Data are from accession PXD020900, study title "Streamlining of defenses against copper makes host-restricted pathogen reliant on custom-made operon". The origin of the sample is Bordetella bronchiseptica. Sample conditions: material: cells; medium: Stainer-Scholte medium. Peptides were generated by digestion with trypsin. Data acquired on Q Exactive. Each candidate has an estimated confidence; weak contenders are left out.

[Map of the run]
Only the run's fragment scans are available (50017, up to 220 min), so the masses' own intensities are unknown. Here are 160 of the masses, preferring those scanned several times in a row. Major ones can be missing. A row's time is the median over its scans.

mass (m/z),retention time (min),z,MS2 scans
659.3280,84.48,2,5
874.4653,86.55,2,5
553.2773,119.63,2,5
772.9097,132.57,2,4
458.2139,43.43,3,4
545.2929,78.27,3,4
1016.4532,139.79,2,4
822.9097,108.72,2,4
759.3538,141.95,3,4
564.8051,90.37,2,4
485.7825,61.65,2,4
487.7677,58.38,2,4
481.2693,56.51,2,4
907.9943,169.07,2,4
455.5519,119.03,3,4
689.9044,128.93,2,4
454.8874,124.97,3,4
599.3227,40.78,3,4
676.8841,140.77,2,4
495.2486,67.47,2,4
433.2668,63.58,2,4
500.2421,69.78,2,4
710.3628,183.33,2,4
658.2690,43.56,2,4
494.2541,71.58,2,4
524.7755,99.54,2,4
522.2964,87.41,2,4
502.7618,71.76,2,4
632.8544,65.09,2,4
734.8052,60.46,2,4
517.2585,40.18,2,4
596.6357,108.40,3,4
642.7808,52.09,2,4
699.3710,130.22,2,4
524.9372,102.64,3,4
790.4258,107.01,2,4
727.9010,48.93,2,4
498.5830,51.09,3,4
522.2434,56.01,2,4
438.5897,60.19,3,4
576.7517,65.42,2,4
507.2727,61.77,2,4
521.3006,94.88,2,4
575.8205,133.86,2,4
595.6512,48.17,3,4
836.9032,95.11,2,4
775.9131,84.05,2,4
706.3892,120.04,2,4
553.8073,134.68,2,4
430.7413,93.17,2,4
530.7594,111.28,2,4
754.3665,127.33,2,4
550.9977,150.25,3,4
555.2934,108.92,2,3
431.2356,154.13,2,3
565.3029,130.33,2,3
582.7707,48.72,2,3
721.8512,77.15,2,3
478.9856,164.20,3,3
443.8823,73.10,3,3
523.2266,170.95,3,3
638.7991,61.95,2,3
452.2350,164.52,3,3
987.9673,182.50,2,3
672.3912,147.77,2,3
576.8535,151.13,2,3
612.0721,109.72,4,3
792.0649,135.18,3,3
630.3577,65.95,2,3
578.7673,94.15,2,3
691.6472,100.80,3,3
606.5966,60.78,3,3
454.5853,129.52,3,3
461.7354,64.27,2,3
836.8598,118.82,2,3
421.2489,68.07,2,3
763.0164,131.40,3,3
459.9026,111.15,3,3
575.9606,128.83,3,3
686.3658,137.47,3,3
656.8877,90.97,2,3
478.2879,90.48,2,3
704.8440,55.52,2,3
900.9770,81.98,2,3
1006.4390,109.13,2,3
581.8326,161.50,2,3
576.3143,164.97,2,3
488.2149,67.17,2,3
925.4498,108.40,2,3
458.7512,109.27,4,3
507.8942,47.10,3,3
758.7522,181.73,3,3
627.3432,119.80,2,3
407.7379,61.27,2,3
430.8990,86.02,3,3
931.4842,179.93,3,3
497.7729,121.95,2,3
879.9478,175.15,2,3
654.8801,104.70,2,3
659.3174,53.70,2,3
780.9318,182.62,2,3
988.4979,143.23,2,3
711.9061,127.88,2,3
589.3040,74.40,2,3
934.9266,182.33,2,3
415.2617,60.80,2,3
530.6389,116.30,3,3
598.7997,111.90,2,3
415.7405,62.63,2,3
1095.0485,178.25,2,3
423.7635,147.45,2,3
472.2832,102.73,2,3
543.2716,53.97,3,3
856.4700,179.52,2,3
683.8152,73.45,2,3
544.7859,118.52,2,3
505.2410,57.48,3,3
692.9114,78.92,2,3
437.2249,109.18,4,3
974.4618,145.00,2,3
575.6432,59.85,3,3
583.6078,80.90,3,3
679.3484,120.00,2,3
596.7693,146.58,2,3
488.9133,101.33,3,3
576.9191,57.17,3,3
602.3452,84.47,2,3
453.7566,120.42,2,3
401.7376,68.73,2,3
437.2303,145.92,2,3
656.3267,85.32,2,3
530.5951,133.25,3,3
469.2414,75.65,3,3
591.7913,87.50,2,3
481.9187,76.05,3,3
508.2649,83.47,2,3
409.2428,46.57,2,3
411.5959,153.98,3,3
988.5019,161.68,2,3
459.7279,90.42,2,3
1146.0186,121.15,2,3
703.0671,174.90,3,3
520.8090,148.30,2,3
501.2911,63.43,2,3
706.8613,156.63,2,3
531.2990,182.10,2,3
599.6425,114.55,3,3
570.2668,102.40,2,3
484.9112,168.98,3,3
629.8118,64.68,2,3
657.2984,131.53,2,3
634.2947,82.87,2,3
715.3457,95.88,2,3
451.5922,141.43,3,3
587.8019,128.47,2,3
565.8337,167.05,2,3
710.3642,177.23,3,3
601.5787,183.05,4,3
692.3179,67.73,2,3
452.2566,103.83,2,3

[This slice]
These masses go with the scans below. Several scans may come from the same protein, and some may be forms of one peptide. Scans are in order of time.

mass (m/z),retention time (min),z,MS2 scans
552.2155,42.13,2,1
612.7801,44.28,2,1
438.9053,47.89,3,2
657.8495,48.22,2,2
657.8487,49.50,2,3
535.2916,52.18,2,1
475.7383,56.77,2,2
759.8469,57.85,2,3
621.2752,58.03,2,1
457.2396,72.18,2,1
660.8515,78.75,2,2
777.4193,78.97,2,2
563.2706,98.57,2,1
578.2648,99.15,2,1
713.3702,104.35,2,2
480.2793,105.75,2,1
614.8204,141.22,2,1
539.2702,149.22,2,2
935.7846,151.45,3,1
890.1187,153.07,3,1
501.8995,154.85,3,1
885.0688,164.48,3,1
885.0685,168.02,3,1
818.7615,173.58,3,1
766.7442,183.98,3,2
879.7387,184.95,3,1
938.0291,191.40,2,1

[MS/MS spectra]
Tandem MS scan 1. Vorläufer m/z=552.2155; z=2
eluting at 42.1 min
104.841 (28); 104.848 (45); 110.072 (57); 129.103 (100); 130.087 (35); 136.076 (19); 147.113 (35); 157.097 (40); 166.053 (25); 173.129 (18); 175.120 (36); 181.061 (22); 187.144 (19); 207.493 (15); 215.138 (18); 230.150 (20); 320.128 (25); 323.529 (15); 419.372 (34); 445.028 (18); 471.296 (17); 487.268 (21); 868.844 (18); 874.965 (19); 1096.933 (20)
ID: no peptide assigned

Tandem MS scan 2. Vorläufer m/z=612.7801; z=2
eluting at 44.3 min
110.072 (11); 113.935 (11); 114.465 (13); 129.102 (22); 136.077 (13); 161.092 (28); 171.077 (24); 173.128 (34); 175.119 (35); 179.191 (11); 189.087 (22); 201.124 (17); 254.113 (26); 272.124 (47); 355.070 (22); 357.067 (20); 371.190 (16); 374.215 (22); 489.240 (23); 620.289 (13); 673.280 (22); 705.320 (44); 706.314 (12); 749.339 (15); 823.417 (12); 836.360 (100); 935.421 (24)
ID: TSTVMTDDQAR [99%]
Protein: Chaperone SurA (surA, Q7WG19)
Ions assigned: 161.092 a2; 171.077 b2-18; 173.128 int(TV-28); 175.119 y1; 189.087 b2; 201.124 int(TV); 272.124 b3-18; 371.190 b4-18; 374.215 y3; 489.240 y4; 705.320 y6; 836.360 y7; 935.421 y8

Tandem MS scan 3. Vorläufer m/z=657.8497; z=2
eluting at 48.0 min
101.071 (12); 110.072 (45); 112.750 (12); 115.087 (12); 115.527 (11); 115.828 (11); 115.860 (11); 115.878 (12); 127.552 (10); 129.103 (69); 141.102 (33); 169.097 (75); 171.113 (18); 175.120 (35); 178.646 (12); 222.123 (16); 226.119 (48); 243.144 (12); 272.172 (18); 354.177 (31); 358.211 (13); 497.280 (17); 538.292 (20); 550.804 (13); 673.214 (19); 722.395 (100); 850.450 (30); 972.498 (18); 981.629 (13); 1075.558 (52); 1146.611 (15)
ID: APAPQQPQPQPR [99%]
Protein: Chaperone SurA (surA, Q7WG19)
Ions assigned: 101.071 Imm-Q; 141.102 a2; 169.097 b2; 175.120 y1; 222.123 b3-18; 226.119 int(PQ); 272.172 y2; 354.177 int(PQQ); 497.280 y4; 538.292 y9^2+; 722.395 y6; 850.450 y7; 1075.558 y9; 1146.611 y10

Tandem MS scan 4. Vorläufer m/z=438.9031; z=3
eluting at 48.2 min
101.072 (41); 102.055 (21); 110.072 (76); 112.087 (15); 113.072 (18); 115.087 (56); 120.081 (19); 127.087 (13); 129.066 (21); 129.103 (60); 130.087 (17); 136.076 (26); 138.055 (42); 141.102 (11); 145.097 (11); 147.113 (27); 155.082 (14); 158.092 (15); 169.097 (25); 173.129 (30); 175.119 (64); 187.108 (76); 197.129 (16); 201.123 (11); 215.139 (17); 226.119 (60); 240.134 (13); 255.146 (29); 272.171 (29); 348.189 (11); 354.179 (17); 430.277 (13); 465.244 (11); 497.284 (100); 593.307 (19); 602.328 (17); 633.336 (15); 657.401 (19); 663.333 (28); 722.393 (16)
The same neutral mass as scan 3, at another charge and at about the same time. Shared peaks include that scan's b2, y1, y2, y4 and y6.
ID: APAPQQPQPQPR [99%]
Protein: Chaperone SurA (surA, Q7WG19)
Ions assigned: 101.072 Imm-Q; 112.087 Imm-R-17; 141.102 a2; 158.092 y1-17; 169.097 b2; 175.119 y1; 240.134 b3; 255.146 y2-17; 272.171 y2; 354.179 int(PQQ); 465.244 b5; 497.284 y4; 593.307 b6; 722.393 y6

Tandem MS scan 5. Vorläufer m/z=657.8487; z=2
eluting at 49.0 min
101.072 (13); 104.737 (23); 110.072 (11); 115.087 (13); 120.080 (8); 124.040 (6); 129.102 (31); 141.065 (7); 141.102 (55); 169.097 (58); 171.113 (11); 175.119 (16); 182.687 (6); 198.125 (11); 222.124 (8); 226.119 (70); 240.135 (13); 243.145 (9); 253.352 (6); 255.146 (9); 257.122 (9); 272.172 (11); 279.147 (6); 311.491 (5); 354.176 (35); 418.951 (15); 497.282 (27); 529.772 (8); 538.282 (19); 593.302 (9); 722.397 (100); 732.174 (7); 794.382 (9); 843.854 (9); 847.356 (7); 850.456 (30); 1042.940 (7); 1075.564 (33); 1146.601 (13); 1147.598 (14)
The same precursor as scan 3. The peaks in common include that scan's y1, y2, y4, y6, y7, y9, y9^2+ and y10.
ID: APAPQQPQPQPR [99%]
Protein: Chaperone SurA (surA, Q7WG19)
Ions assigned: 101.072 Imm-Q; 141.102 a2; 169.097 b2; 175.119 y1; 198.125 int(PQ-28); 222.124 b3-18; 226.119 int(PQ); 240.135 b3; 255.146 y2-17; 257.122 int(QQ); 272.172 y2; 354.176 int(PQQ); 497.282 y4; 529.772 y9-17^2+; 538.282 y9^2+; 593.302 b6; 722.397 y6; 850.456 y7; 1075.564 y9; 1146.601 y10; 1147.598 y10 iso1

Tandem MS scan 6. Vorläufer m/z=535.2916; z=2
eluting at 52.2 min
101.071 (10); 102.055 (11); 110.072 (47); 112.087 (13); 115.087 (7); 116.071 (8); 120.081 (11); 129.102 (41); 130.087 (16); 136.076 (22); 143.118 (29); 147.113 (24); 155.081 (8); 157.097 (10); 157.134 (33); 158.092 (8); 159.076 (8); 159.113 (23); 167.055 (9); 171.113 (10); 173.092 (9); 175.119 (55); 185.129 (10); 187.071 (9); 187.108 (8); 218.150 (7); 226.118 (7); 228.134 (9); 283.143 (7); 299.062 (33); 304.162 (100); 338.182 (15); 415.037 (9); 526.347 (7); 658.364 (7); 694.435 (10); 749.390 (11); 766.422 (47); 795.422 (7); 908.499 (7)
ID: RGIQVPDER [90%]
Protein: Chaperone SurA (surA, Q7WG19)
Ions assigned: 101.071 Imm-Q; 102.055 Imm-E; 112.087 Imm-R-17; 158.092 y1-17; 175.119 y1; 304.162 y2; 749.390 b7-17; 766.422 b7

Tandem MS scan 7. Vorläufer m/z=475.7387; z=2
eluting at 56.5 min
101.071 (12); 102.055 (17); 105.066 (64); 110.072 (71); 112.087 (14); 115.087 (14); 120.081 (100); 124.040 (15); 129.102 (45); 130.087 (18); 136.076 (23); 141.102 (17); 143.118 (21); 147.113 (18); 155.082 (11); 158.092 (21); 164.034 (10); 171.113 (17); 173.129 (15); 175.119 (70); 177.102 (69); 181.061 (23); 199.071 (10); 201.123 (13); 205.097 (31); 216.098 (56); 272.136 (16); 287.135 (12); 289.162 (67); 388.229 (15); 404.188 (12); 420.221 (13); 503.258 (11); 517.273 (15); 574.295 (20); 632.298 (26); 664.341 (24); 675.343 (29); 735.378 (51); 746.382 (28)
ID: SQAFIDNR [99%]
Protein: Chaperone SurA (surA, Q7WG19)
Ions assigned: 101.071 Imm-Q; 112.087 Imm-R-17; 120.081 Imm-F; 158.092 y1-17; 175.119 y1; 199.071 b2-17; 216.098 b2; 272.136 y2-17; 287.135 b3; 289.162 y2; 404.188 y3; 517.273 y4; 664.341 y5; 735.378 y6

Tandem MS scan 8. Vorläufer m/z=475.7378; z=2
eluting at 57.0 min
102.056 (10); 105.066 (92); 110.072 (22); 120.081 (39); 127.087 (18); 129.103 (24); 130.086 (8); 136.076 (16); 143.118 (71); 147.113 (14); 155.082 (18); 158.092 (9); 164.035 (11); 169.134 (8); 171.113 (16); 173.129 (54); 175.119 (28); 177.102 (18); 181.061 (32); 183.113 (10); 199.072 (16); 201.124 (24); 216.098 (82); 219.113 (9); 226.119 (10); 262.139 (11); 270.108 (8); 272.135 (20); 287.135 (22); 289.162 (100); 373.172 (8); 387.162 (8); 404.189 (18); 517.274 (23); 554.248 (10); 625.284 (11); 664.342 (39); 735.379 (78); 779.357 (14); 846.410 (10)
The same precursor as scan 7. The peaks in common include that scan's b2, b3, y1, y2, y3, y4, y5 and y6.
ID: SQAFIDNR [99%]
Protein: Chaperone SurA (surA, Q7WG19)
Ions assigned: 120.081 Imm-F; 158.092 y1-17; 175.119 y1; 199.072 b2-17; 216.098 b2; 219.113 int(AF); 270.108 b3-17; 272.135 y2-17; 287.135 b3; 289.162 y2; 387.162 y3-17; 404.189 y3; 517.274 y4; 664.342 y5; 735.379 y6; 846.410 y7-17

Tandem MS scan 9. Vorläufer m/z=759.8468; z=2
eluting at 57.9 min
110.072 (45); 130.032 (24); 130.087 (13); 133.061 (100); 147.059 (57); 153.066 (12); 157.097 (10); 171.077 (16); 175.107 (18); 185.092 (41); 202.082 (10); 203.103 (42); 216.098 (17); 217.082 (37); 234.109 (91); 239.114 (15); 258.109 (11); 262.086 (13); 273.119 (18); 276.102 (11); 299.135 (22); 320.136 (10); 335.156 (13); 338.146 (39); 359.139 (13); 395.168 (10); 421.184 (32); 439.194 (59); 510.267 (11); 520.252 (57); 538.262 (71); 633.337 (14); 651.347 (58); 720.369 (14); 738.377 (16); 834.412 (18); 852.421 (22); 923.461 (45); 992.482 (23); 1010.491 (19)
ID: EHDVSDEVQRM[+15.9949]R at M+2 [50%]
Protein: Chaperone SurA (surA, Q7WG19), if the peptide is right
Ions assigned: 110.072 Imm-H; 239.114 a2; 834.412 y6

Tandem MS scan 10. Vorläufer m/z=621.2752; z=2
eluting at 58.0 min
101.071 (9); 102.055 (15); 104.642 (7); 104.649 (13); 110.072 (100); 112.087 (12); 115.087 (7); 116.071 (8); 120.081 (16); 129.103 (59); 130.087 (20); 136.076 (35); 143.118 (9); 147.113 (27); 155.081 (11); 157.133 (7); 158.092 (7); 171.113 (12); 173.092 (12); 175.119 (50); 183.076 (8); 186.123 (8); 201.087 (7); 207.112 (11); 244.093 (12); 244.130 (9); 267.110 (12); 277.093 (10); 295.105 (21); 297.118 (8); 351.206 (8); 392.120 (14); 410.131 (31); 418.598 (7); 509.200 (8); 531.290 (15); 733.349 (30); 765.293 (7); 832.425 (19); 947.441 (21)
ID: [+27.9949]-EHDVSDEVQR [70%]
Protein: Chaperone SurA (surA, Q7WG19), if the peptide is right
Ions assigned: 101.071 Imm-Q; 102.055 Imm-E; 110.072 Imm-H; 112.087 Imm-R-17; 158.092 y1-17; 175.119 y1; 267.110 a2; 277.093 b2-18; 295.105 b2; 392.120 b3-18; 410.131 b3; 509.200 b4; 531.290 y4; 733.349 y6; 832.425 y7; 947.441 y8

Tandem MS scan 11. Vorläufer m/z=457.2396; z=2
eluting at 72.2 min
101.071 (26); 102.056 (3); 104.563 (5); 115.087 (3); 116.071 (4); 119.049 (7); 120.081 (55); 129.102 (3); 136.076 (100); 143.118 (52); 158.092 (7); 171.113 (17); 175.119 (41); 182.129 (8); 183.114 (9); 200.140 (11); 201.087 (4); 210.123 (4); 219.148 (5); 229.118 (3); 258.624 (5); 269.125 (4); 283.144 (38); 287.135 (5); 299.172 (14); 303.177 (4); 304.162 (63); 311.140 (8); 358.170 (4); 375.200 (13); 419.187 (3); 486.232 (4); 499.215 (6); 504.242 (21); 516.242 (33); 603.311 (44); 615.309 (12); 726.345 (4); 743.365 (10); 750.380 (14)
ID: GIQVPDER [99%]
Protein: Chaperone SurA (surA, Q7WG19)
Ions assigned: 101.071 Imm-Q; 102.056 Imm-E; 143.118 a2; 158.092 y1-17; 171.113 b2; 175.119 y1; 258.624 y4^2+; 287.135 y2-17; 299.172 b3; 304.162 y2; 419.187 y3; 499.215 y4-17; 516.242 y4; 615.309 y5; 726.345 y6-17; 743.365 y6
Probable co-eluting peptide: YFVEAER/2 at m/z 457.22, with 311.140 b2; 375.200 y3; 504.242 y4; 603.311 y5; 750.380 y6

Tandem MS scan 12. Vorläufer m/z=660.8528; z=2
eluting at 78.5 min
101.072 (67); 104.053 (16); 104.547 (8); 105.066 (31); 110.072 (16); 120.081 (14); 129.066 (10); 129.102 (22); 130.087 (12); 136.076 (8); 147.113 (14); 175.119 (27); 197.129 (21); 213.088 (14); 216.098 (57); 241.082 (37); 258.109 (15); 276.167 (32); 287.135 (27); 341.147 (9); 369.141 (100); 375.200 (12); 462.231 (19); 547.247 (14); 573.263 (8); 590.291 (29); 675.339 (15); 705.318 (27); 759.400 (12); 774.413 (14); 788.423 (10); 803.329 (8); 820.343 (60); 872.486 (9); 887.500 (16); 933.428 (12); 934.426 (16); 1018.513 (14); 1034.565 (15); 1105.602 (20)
Against scan 7, the neutral mass is about 370.23 Da heavier. The peaks in common include that scan's b2 and b3. Moved by the same mass: that scan's y3 to 774.413 (y6 here), y4 to 887.500 (y7 here), y5 to 1034.565 (y8 here), y6 to 1105.602 (y9 here).
ID: SQAFIDNRLEK [90%]
Protein: Chaperone SurA (surA, Q7WG19)
Ions assigned: 101.072 Imm-Q; 120.081 Imm-F; 129.102 y1-18; 130.087 y1-17; 147.113 y1; 216.098 b2; 287.135 b3; 774.413 y6; 887.500 y7; 1034.565 y8; 1105.602 y9
Probable co-eluting peptide: QEQIDDQGETR/2 at m/z 659.80, with 175.119 y1; 258.109 b2; 276.167 y2; 462.231 y4; 590.291 y5; 705.318 y6; 820.343 y7; 933.428 y8

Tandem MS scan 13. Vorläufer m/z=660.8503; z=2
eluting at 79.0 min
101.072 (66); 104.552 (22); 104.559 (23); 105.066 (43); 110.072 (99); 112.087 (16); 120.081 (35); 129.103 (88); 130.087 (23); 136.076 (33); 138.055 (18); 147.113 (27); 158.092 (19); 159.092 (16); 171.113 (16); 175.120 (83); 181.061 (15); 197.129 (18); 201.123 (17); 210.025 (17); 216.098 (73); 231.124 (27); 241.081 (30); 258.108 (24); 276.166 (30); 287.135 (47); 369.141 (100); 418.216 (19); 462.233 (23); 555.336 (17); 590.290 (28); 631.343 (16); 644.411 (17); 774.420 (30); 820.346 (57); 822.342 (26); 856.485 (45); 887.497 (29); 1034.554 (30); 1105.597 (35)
Same precursor as scan 12. Recurring here: scan 12's b2, b3, y1, y6, y7, y8 and y9.
ID: SQAFIDNRLEK [99%]
Protein: Chaperone SurA (surA, Q7WG19)
Ions assigned: 101.072 Imm-Q; 112.087 Imm-R-17; 120.081 Imm-F; 129.103 y1-18; 130.087 y1-17; 147.113 y1; 216.098 b2; 287.135 b3; 774.420 y6; 887.497 y7; 1034.554 y8; 1105.597 y9

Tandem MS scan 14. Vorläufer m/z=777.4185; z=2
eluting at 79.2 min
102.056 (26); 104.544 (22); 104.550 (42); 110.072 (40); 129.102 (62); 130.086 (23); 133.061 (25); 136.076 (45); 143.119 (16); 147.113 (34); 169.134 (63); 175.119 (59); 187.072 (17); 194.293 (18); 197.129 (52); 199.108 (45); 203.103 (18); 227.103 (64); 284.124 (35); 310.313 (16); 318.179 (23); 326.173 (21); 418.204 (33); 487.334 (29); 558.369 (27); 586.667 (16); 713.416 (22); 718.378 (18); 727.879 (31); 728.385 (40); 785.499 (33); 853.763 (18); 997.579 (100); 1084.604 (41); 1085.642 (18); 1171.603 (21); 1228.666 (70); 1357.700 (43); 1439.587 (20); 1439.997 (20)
ID: VPEGSSPDQVAALRK [99%]
Protein: Chaperone SurA (surA, Q7WG19)
Ions assigned: 102.056 Imm-E; 129.102 y1-18; 130.086 y1-17; 147.113 y1; 169.134 a2; 187.072 int(EG); 197.129 b2; 199.108 int(PE-28); 227.103 int(PE); 284.124 int(PEG); 326.173 b3; 487.334 y4; 558.369 y5; 727.879 y14^2+; 728.385 y14^2+ iso1; 785.499 y7; 997.579 y9; 1084.604 y10; 1228.666 y12; 1357.700 y13

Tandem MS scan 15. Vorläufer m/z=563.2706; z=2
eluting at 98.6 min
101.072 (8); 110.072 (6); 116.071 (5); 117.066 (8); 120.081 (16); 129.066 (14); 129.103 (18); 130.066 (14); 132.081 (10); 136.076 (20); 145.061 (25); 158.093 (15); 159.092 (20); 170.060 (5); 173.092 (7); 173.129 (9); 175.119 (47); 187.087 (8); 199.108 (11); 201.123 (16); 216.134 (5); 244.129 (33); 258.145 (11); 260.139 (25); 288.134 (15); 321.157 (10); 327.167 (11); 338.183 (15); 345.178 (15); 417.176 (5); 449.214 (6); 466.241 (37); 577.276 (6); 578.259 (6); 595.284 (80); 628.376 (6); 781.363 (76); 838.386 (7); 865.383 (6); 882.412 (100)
ID: SGVTWEQYR [99%]
Protein: Chaperone SurA (surA, Q7WG19)
Ions assigned: 101.072 Imm-Q; 117.066 a2; 136.076 Imm-Y; 145.061 b2; 158.093 y1-17; 159.092 Imm-W; 173.129 int(VT-28); 175.119 y1; 201.123 int(VT); 216.134 a3; 244.129 b3; 258.145 int(GVT); 260.139 int(TW-28); 288.134 int(TW); 321.157 y2-17; 327.167 b4-18; 338.183 y2; 345.178 b4; 417.176 int(TWE); 449.214 y3-17; 466.241 y3; 577.276 y4-18; 578.259 y4-17; 595.284 y4; 781.363 y5; 865.383 y6-17; 882.412 y6

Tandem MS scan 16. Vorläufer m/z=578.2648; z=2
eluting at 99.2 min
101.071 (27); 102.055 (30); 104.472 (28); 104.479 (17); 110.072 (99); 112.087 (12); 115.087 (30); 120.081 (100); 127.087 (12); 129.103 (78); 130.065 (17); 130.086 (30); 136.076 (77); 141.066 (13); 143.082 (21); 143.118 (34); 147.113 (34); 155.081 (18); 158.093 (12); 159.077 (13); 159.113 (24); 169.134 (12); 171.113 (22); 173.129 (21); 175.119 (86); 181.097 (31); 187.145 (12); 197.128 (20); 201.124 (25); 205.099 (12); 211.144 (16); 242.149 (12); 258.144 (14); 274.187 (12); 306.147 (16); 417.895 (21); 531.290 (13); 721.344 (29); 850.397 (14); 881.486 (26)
ID: unidentified

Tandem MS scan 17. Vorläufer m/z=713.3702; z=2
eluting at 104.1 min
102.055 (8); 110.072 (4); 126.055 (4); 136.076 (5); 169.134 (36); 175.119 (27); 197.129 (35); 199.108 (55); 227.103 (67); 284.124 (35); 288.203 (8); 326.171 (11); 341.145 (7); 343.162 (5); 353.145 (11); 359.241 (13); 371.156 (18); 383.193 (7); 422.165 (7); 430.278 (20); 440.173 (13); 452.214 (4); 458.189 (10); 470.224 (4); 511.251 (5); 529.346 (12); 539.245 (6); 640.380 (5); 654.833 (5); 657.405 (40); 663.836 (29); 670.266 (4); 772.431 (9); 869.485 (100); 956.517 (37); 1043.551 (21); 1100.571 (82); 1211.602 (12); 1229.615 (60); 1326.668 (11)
Against scan 14, this peptide measures about 128.10 Da lighter. The peaks in common include scan 14's b2 and b3. Shifted by that mass: that scan's y4 to 359.241 (y3 here), y5 to 430.278 (y4 here), y7 to 657.405 (y6 here), y9 to 869.485 (y8 here), y10 to 956.517 (y9 here).
ID: VPEGSSPDQVAALR [99%]
Protein: Chaperone SurA (surA, Q7WG19)
Ions assigned: 102.055 Imm-E; 169.134 a2; 175.119 y1; 197.129 b2; 199.108 int(PE-28); 227.103 int(PE); 284.124 int(PEG); 288.203 y2; 326.171 b3; 341.145 int(PDQ); 343.162 int(DQV); 359.241 y3; 371.156 int(PEGS); 383.193 b4; 430.278 y4; 452.214 b5-18; 458.189 int(PEGSS); 470.224 b5; 511.251 int(PDQVA); 529.346 y5; 539.245 b6-18; 640.380 y6-17; 654.833 y13-18^2+; 657.405 y6; 663.836 y13^2+; 772.431 y7; 869.485 y8; 956.517 y9; 1043.551 y10; 1100.571 y11; 1211.602 y12-18; 1229.615 y12; 1326.668 y13

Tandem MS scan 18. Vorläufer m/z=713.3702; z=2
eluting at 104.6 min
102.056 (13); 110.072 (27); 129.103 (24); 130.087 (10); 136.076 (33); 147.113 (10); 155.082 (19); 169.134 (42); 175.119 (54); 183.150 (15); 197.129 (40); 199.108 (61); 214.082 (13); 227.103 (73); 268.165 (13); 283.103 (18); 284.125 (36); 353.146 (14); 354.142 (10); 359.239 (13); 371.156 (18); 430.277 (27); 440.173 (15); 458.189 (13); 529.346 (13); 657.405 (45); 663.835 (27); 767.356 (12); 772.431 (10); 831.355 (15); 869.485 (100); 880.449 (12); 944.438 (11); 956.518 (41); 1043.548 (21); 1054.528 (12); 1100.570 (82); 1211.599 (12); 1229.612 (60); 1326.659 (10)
The same precursor as scan 17. The peaks in common include that scan's y7, y8, y9, y10, y11, y12, y13 and y13^2+.
ID: VPEGSSPDQVAALR [99%]
Protein: Chaperone SurA (surA, Q7WG19)
Ions assigned: 102.056 Imm-E; 169.134 a2; 175.119 y1; 197.129 b2; 199.108 int(PE-28); 227.103 int(PE); 284.125 int(PEG); 359.239 y3; 371.156 int(PEGS); 430.277 y4; 458.189 int(PEGSS); 529.346 y5; 657.405 y6; 663.835 y13^2+; 772.431 y7; 869.485 y8; 956.518 y9; 1043.548 y10; 1100.570 y11; 1211.599 y12-18; 1229.612 y12; 1326.659 y13

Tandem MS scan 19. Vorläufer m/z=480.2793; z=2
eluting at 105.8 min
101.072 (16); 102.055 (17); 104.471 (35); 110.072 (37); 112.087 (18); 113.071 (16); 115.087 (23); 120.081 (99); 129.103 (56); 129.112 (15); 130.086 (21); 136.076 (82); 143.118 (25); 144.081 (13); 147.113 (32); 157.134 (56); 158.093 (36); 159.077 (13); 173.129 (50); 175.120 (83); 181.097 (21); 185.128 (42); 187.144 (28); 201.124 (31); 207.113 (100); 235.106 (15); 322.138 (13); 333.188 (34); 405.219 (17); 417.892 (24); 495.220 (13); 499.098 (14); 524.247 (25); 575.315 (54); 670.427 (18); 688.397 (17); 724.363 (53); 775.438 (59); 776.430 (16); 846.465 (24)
ID: LASLLETGR [99%]
Protein: asparagine synthase (glutamine-hydrolyzing) (asnB_4, A0ABR4REZ1)
Ions assigned: 102.055 Imm-E; 112.087 Imm-R-17; 157.134 a2; 158.093 y1-17; 175.120 y1; 185.128 b2; 333.188 y3; 575.315 y5; 688.397 y6; 775.438 y7; 846.465 y8

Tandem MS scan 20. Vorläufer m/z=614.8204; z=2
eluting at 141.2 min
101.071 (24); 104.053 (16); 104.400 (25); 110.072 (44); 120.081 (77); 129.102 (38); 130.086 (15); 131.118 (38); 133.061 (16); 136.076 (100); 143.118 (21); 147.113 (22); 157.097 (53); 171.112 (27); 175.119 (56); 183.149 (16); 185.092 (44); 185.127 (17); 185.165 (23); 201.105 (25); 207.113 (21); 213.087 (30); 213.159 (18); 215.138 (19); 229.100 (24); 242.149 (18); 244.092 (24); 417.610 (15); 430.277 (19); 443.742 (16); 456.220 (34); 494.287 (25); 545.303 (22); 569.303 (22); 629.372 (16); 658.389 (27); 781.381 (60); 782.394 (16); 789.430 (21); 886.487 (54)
ID: GTPSPMLDAIAR [99%]
Protein: Metallopeptidase family M24 (L490_3481, A0ABR4RJ40)
Ions assigned: 104.053 Imm-M; 175.119 y1; 430.277 y4; 443.742 y8^2+; 545.303 y5; 658.389 y6; 789.430 y7; 886.487 y8

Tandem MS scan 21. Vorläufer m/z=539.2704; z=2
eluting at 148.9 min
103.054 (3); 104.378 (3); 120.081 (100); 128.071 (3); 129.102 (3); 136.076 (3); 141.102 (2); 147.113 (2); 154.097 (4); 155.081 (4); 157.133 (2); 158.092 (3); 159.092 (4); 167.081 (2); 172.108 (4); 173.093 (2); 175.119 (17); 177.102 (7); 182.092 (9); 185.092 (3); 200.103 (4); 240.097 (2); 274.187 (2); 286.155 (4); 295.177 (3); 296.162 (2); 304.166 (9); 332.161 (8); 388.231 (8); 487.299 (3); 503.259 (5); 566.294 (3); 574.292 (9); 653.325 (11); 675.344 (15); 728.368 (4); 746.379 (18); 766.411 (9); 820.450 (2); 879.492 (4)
ID: AM[+15.9949]LTALDNGR [25%]
Protein: DJ-1/PfpI family protein (L490_2888, A0ABR4RCB8), if the peptide is right
Ions assigned: 155.081 b2-64; 158.092 y1-17; 175.119 y1; 304.166 a3; 332.161 b3; 574.292 y5; 728.368 y7-18; 746.379 y7
Probable co-eluting peptide: QAILSYLDR/2 at m/z 539.80, with 200.103 b2; 566.294 y4; 653.325 y5; 766.411 y6; 879.492 y7

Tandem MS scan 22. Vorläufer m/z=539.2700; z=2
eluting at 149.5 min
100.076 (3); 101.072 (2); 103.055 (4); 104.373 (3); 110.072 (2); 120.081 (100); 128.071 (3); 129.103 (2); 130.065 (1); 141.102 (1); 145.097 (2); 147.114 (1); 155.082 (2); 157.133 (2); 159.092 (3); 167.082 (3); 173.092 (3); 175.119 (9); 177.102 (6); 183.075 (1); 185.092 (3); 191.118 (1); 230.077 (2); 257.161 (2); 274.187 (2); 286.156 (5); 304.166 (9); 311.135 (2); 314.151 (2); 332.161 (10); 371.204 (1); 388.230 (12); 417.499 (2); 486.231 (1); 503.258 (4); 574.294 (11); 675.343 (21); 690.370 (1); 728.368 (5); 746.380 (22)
ID: unknown

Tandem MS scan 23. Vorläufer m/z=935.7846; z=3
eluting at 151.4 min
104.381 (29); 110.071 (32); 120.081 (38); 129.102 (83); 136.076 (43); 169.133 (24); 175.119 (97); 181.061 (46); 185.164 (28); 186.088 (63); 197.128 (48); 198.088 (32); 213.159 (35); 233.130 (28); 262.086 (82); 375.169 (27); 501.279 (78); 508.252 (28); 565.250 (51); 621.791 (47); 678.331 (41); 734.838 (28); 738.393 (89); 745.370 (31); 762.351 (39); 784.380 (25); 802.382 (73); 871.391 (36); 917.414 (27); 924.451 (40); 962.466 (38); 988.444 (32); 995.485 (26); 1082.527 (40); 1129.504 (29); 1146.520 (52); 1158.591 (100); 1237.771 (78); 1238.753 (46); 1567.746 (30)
ID: unassigned

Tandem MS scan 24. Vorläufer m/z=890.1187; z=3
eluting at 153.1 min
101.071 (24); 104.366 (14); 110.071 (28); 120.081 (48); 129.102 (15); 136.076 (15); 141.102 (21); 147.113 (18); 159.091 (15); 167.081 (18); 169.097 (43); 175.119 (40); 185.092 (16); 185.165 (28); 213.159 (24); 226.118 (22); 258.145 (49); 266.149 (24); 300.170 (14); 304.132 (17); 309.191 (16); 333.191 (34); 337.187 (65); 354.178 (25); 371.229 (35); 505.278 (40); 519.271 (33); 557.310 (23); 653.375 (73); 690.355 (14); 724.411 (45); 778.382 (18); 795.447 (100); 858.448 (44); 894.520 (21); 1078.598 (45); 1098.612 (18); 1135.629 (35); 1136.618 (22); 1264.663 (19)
ID: PAPAPAPQQPSSFQEGPSVAAPQGPVR [99%]
Protein: Chaperone SurA (surA, Q7WG19)
Ions assigned: 101.071 Imm-Q; 120.081 Imm-F; 141.102 a2; 167.081 int(PS-18); 169.097 b2; 175.119 y1; 185.092 int(PS); 226.118 int(PQ); 258.145 int(SVA); 266.149 b3; 309.191 a4; 337.187 b4; 354.178 int(PQQ); 505.278 b6; 653.375 y6; 724.411 y7; 795.447 y8; 858.448 b9; 894.520 y9; 1078.598 y11; 1135.629 y12; 1264.663 y13

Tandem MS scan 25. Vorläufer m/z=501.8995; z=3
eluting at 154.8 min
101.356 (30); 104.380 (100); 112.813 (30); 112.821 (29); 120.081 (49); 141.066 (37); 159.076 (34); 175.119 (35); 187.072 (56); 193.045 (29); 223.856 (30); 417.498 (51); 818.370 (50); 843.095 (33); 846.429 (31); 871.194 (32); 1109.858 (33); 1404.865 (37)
ID: ADEIAWLDDYHR [65%]
Protein: Metallopeptidase family M24 (L490_3481, A0ABR4RJ40), if the peptide is right
Ions assigned: 159.076 a2; 175.119 y1; 187.072 b2; 818.370 y6

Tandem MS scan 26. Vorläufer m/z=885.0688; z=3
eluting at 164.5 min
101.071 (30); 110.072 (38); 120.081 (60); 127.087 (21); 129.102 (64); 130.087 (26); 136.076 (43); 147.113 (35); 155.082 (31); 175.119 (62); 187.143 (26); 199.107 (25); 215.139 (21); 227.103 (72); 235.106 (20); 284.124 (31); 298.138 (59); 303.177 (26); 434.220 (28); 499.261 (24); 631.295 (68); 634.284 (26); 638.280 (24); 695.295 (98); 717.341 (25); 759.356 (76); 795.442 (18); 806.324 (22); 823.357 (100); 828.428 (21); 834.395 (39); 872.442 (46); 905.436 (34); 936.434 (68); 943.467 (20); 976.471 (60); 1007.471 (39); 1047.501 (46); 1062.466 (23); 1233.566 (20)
ID: KGDDFASLAAANSDGPEALQGGM[+15.9949]MGAR [80%]; KGDDFASLAAANSDGPEALQGGMM[+15.9949]GAR [15%]
Localization is not certain.
Protein: Chaperone SurA (surA, Q7WG19)
Ions assigned, taking the likeliest candidate: 101.071 Imm-Q; 120.081 Imm-F; 127.087 int(GP-28); 155.082 int(GP); 175.119 y1; 199.107 int(PE-28); 227.103 int(PE); 284.124 b3-17; 298.138 int(PEA); 303.177 y3; 434.220 y4; 631.295 y7-64; 634.284 b6; 638.280 y6; 695.295 y7; 759.356 b16^2+; 806.324 y8-17; 823.357 y8; 834.395 b8; 872.442 y9-64; 905.436 b9; 936.434 y9; 976.471 b10; 1007.471 y10; 1047.501 b11; 1233.566 y12

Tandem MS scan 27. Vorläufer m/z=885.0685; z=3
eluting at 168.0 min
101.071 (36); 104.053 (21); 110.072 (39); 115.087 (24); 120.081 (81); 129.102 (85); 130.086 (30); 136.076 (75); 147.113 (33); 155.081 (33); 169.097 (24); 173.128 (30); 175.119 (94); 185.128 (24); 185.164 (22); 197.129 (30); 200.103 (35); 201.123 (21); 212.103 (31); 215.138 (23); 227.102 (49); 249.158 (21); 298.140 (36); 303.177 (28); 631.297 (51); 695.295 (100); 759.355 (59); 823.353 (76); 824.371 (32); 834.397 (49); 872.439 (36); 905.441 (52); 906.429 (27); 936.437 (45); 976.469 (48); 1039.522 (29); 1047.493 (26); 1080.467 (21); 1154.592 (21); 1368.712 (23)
ID: KGDDFASLAAANSDGPEALQGGM[+15.9949]MGAR [45%]; KGDDFASLAAANSDGPEALQGGMM[+15.9949]GAR [45%]
Localization is not certain.
Protein: Chaperone SurA (surA, Q7WG19)
Ions assigned, taking the likeliest candidate: 101.071 Imm-Q; 104.053 Imm-M; 120.081 Imm-F; 155.081 int(GP); 169.097 b2-17; 173.128 int(SL-28); 175.119 y1; 185.128 int(LA); 201.123 int(SL); 227.102 int(PE); 298.140 int(PEA); 303.177 y3; 631.297 y7-64; 695.295 y7; 759.355 y8-64; 823.353 y8; 834.397 b8; 872.439 y9-64; 905.441 b9; 936.437 y9; 976.469 b10

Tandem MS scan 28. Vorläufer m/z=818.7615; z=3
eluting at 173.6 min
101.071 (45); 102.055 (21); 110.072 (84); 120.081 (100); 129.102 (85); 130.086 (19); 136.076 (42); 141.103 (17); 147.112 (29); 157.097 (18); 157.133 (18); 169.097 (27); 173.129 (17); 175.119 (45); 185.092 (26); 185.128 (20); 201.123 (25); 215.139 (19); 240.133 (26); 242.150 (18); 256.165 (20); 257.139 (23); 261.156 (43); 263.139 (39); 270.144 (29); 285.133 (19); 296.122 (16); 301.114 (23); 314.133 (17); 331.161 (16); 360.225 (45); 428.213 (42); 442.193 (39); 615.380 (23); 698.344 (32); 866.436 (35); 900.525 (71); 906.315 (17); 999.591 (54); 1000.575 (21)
ID: GDQKPATPAPSEQFVDGIAAIVNK at M+1 [90%]
Protein: Chaperone SurA (surA, Q7WG19)
Ions assigned: 101.071 Imm-Q; 102.055 Imm-E; 120.081 Imm-F; 129.102 y1-18; 130.086 y1-17; 147.112 y1; 242.150 int(GIA); 256.165 int(IAA); 261.156 y2; 270.144 int(PAT); 296.122 int(PSE-18); 301.114 b3; 314.133 int(PSE); 360.225 y3; 442.193 int(PSEQ); 615.380 y6; 698.344 b7; 866.436 b9; 900.525 y9; 999.591 y10

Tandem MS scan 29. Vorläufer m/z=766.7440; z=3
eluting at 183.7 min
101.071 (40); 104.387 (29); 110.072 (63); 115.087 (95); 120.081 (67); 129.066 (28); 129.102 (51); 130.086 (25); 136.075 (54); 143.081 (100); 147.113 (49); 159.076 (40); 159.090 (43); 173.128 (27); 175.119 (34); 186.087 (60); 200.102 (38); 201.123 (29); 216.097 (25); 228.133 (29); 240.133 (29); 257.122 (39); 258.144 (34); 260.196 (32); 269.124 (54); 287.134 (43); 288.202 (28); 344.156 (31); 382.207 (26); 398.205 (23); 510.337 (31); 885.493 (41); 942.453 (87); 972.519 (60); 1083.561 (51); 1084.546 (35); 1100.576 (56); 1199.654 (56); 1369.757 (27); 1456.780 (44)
ID: AAGSLSAGQVSGLVQSGNGFHILK [99%]
Protein: Chaperone SurA (surA, Q7WG19)
Ions assigned: 101.071 Imm-Q; 110.072 Imm-H; 115.087 a2; 120.081 Imm-F; 129.066 int(AG); 129.102 y1-18; 130.086 y1-17; 143.081 b2; 147.113 y1; 159.076 int(SA); 173.128 int(SL-28); 186.087 int(GQ); 200.102 b3; 201.123 int(SL); 216.097 int(QS); 228.133 int(QV); 240.133 int(GSL-18); 257.122 int(AGQ); 258.144 int(GSL); 260.196 y2; 269.124 b4-18; 287.134 b4; 344.156 int(SAGQ); 382.207 b5-18; 510.337 y4; 885.493 y8; 972.519 y9; 1083.561 y10-17; 1100.576 y10; 1199.654 y11; 1369.757 y13; 1456.780 y14

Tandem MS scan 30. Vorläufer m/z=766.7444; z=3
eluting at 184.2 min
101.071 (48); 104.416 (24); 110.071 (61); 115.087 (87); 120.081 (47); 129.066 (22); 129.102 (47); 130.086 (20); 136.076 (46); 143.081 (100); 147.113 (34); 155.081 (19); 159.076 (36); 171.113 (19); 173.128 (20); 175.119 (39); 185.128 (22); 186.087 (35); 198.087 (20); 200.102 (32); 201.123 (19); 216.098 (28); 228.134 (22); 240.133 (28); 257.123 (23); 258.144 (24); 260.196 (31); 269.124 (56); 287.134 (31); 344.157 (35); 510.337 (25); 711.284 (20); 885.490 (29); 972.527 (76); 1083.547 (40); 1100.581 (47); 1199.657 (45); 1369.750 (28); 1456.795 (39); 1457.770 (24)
Same precursor as scan 29. Shared peaks include that scan's y2, y4, y8, y9, y10, y11, y13 and y14.
ID: AAGSLSAGQVSGLVQSGNGFHILK [99%]
Protein: Chaperone SurA (surA, Q7WG19)
Ions assigned: 101.071 Imm-Q; 110.071 Imm-H; 115.087 a2; 120.081 Imm-F; 129.066 int(AG); 129.102 y1-18; 130.086 y1-17; 143.081 b2; 147.113 y1; 159.076 int(SA); 171.113 int(GL); 173.128 int(SL-28); 186.087 int(GQ); 198.087 int(QS-18); 200.102 b3; 201.123 int(SL); 216.098 int(QS); 228.134 int(QV); 240.133 int(GSL-18); 257.123 int(AGQ); 258.144 int(GSL); 260.196 y2; 269.124 b4-18; 287.134 b4; 344.157 int(SAGQ); 510.337 y4; 885.490 y8; 972.527 y9; 1083.547 y10-17; 1100.581 y10; 1199.657 y11; 1369.750 y13; 1456.795 y14

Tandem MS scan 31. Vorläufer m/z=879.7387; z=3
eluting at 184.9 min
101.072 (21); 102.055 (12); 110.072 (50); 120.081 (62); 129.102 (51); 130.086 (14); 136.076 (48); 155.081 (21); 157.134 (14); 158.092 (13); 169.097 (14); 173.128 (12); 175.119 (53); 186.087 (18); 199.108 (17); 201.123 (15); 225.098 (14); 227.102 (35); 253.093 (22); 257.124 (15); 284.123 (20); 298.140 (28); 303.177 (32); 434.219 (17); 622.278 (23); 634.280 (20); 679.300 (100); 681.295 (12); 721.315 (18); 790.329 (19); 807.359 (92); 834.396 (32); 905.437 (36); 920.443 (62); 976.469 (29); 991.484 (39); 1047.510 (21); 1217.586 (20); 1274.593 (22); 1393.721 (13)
ID: KGDDFASLAAANSDGPEALQGGMMGAR [99%]
Protein: Chaperone SurA (surA, Q7WG19)
Ions assigned: 101.072 Imm-Q; 102.055 Imm-E; 120.081 Imm-F; 155.081 int(GP); 158.092 y1-17; 169.097 b2-17; 173.128 int(SL-28); 175.119 y1; 186.087 int(AN); 199.108 int(PE-28); 201.123 int(SL); 227.102 int(PE); 257.124 int(AAN); 284.123 b3-17; 298.140 int(PEA); 303.177 y3; 434.219 y4; 622.278 y6; 634.280 b6; 679.300 y7; 721.315 b7; 790.329 y8-17; 807.359 y8; 834.396 b8; 905.437 b9; 920.443 y9; 976.469 b10; 991.484 y10; 1047.510 b11; 1217.586 y12; 1274.593 y13

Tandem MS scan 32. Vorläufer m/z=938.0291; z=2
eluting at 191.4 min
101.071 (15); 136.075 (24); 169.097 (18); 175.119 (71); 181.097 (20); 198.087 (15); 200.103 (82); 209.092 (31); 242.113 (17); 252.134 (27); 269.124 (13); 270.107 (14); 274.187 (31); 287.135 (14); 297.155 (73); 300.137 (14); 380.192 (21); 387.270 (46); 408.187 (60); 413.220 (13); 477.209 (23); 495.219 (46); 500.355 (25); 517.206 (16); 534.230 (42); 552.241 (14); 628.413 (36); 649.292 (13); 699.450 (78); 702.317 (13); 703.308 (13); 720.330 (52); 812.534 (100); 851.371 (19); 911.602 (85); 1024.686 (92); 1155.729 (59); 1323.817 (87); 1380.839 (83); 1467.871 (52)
ID: [-17.0265]-QPAQSGPAMLVLAQILVR [99%]
Protein: Chaperone SurA (surA, Q7WG19)
Ions assigned: 101.071 Imm-Q; 169.097 int(PA); 175.119 y1; 181.097 a2; 200.103 int(AQ); 209.092 b2; 242.113 int(SGP); 252.134 a3; 269.124 int(AQS-18); 274.187 y2; 287.135 int(AQS); 297.155 int(PAQ); 300.137 int(PAM); 380.192 a4; 387.270 y3; 408.187 b4; 413.220 int(PAML); 477.209 b5-18; 495.219 b5; 500.355 y4; 534.230 b6-18; 552.241 b6; 628.413 y5; 649.292 b7; 699.450 y6; 702.317 b8-18; 703.308 b8-17; 720.330 b8; 812.534 y7; 851.371 b9; 911.602 y8; 1024.686 y9; 1155.729 y10; 1323.817 y12; 1380.839 y13; 1467.871 y14

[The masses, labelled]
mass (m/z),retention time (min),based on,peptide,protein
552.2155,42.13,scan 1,unknown,-
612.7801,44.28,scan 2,TSTVMTDDQAR,surA
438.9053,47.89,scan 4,APAPQQPQPQPR,surA
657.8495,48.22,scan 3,APAPQQPQPQPR,surA
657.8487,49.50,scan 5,APAPQQPQPQPR,surA
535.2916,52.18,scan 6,RGIQVPDER,surA
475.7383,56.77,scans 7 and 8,SQAFIDNR,surA
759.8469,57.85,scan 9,EHDVSDEVQRM[+15.9949]R at M+2 (uncertain),"surA, if the peptide is right"
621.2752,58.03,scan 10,[+27.9949]-EHDVSDEVQR (uncertain),"surA, if the peptide is right"
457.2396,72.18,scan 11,GIQVPDER,surA
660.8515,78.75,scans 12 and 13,SQAFIDNRLEK,surA
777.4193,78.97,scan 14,VPEGSSPDQVAALRK,surA
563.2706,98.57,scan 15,SGVTWEQYR,surA
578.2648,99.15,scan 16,unknown,-
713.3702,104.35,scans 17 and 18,VPEGSSPDQVAALR,surA
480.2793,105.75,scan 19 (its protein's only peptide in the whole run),LASLLETGR,asparagine synthase (glutamine-hydrolyzing) (A0ABR4REZ1) (rests on one peptide)
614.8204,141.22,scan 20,GTPSPMLDAIAR,Metallopeptidase family M24 (A0ABR4RJ40)
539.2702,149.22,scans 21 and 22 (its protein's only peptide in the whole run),AM[+15.9949]LTALDNGR (only a guess),"DJ-1/PfpI family protein (A0ABR4RCB8), if the peptide is right (rests on one peptide)"
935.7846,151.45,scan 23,unknown,-
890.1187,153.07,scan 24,PAPAPAPQQPSSFQEGPSVAAPQGPVR,surA
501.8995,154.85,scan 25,ADEIAWLDDYHR (uncertain),"Metallopeptidase family M24 (A0ABR4RJ40), if the peptide is right"
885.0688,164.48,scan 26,KGDDFASLAAANSDGPEALQGGM[+15.9949]MGAR (site uncertain),surA
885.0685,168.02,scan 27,KGDDFASLAAANSDGPEALQGGM[+15.9949]MGAR (site uncertain),surA
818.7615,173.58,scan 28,GDQKPATPAPSEQFVDGIAAIVNK at M+1,surA
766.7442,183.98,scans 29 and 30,AAGSLSAGQVSGLVQSGNGFHILK,surA
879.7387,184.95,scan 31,KGDDFASLAAANSDGPEALQGGMMGAR,surA
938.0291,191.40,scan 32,[-17.0265]-QPAQSGPAMLVLAQILVR,surA

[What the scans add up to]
- Scans 2, 3, 4, 5, 6, 7, 8, 11, 12, 13, 14, 15, 17, 18, 24, 26, 27, 28, 29, 30, 31 and 32: 14 peptides of Chaperone SurA (surA, Q7WG19). These scans cover residues 40-63, 85-93, 150-158, 205-249, 260-286, 298-321, 337-363, 376-386 and 500-510 of its 519 residues. Scans 9 and 10 may belong here too.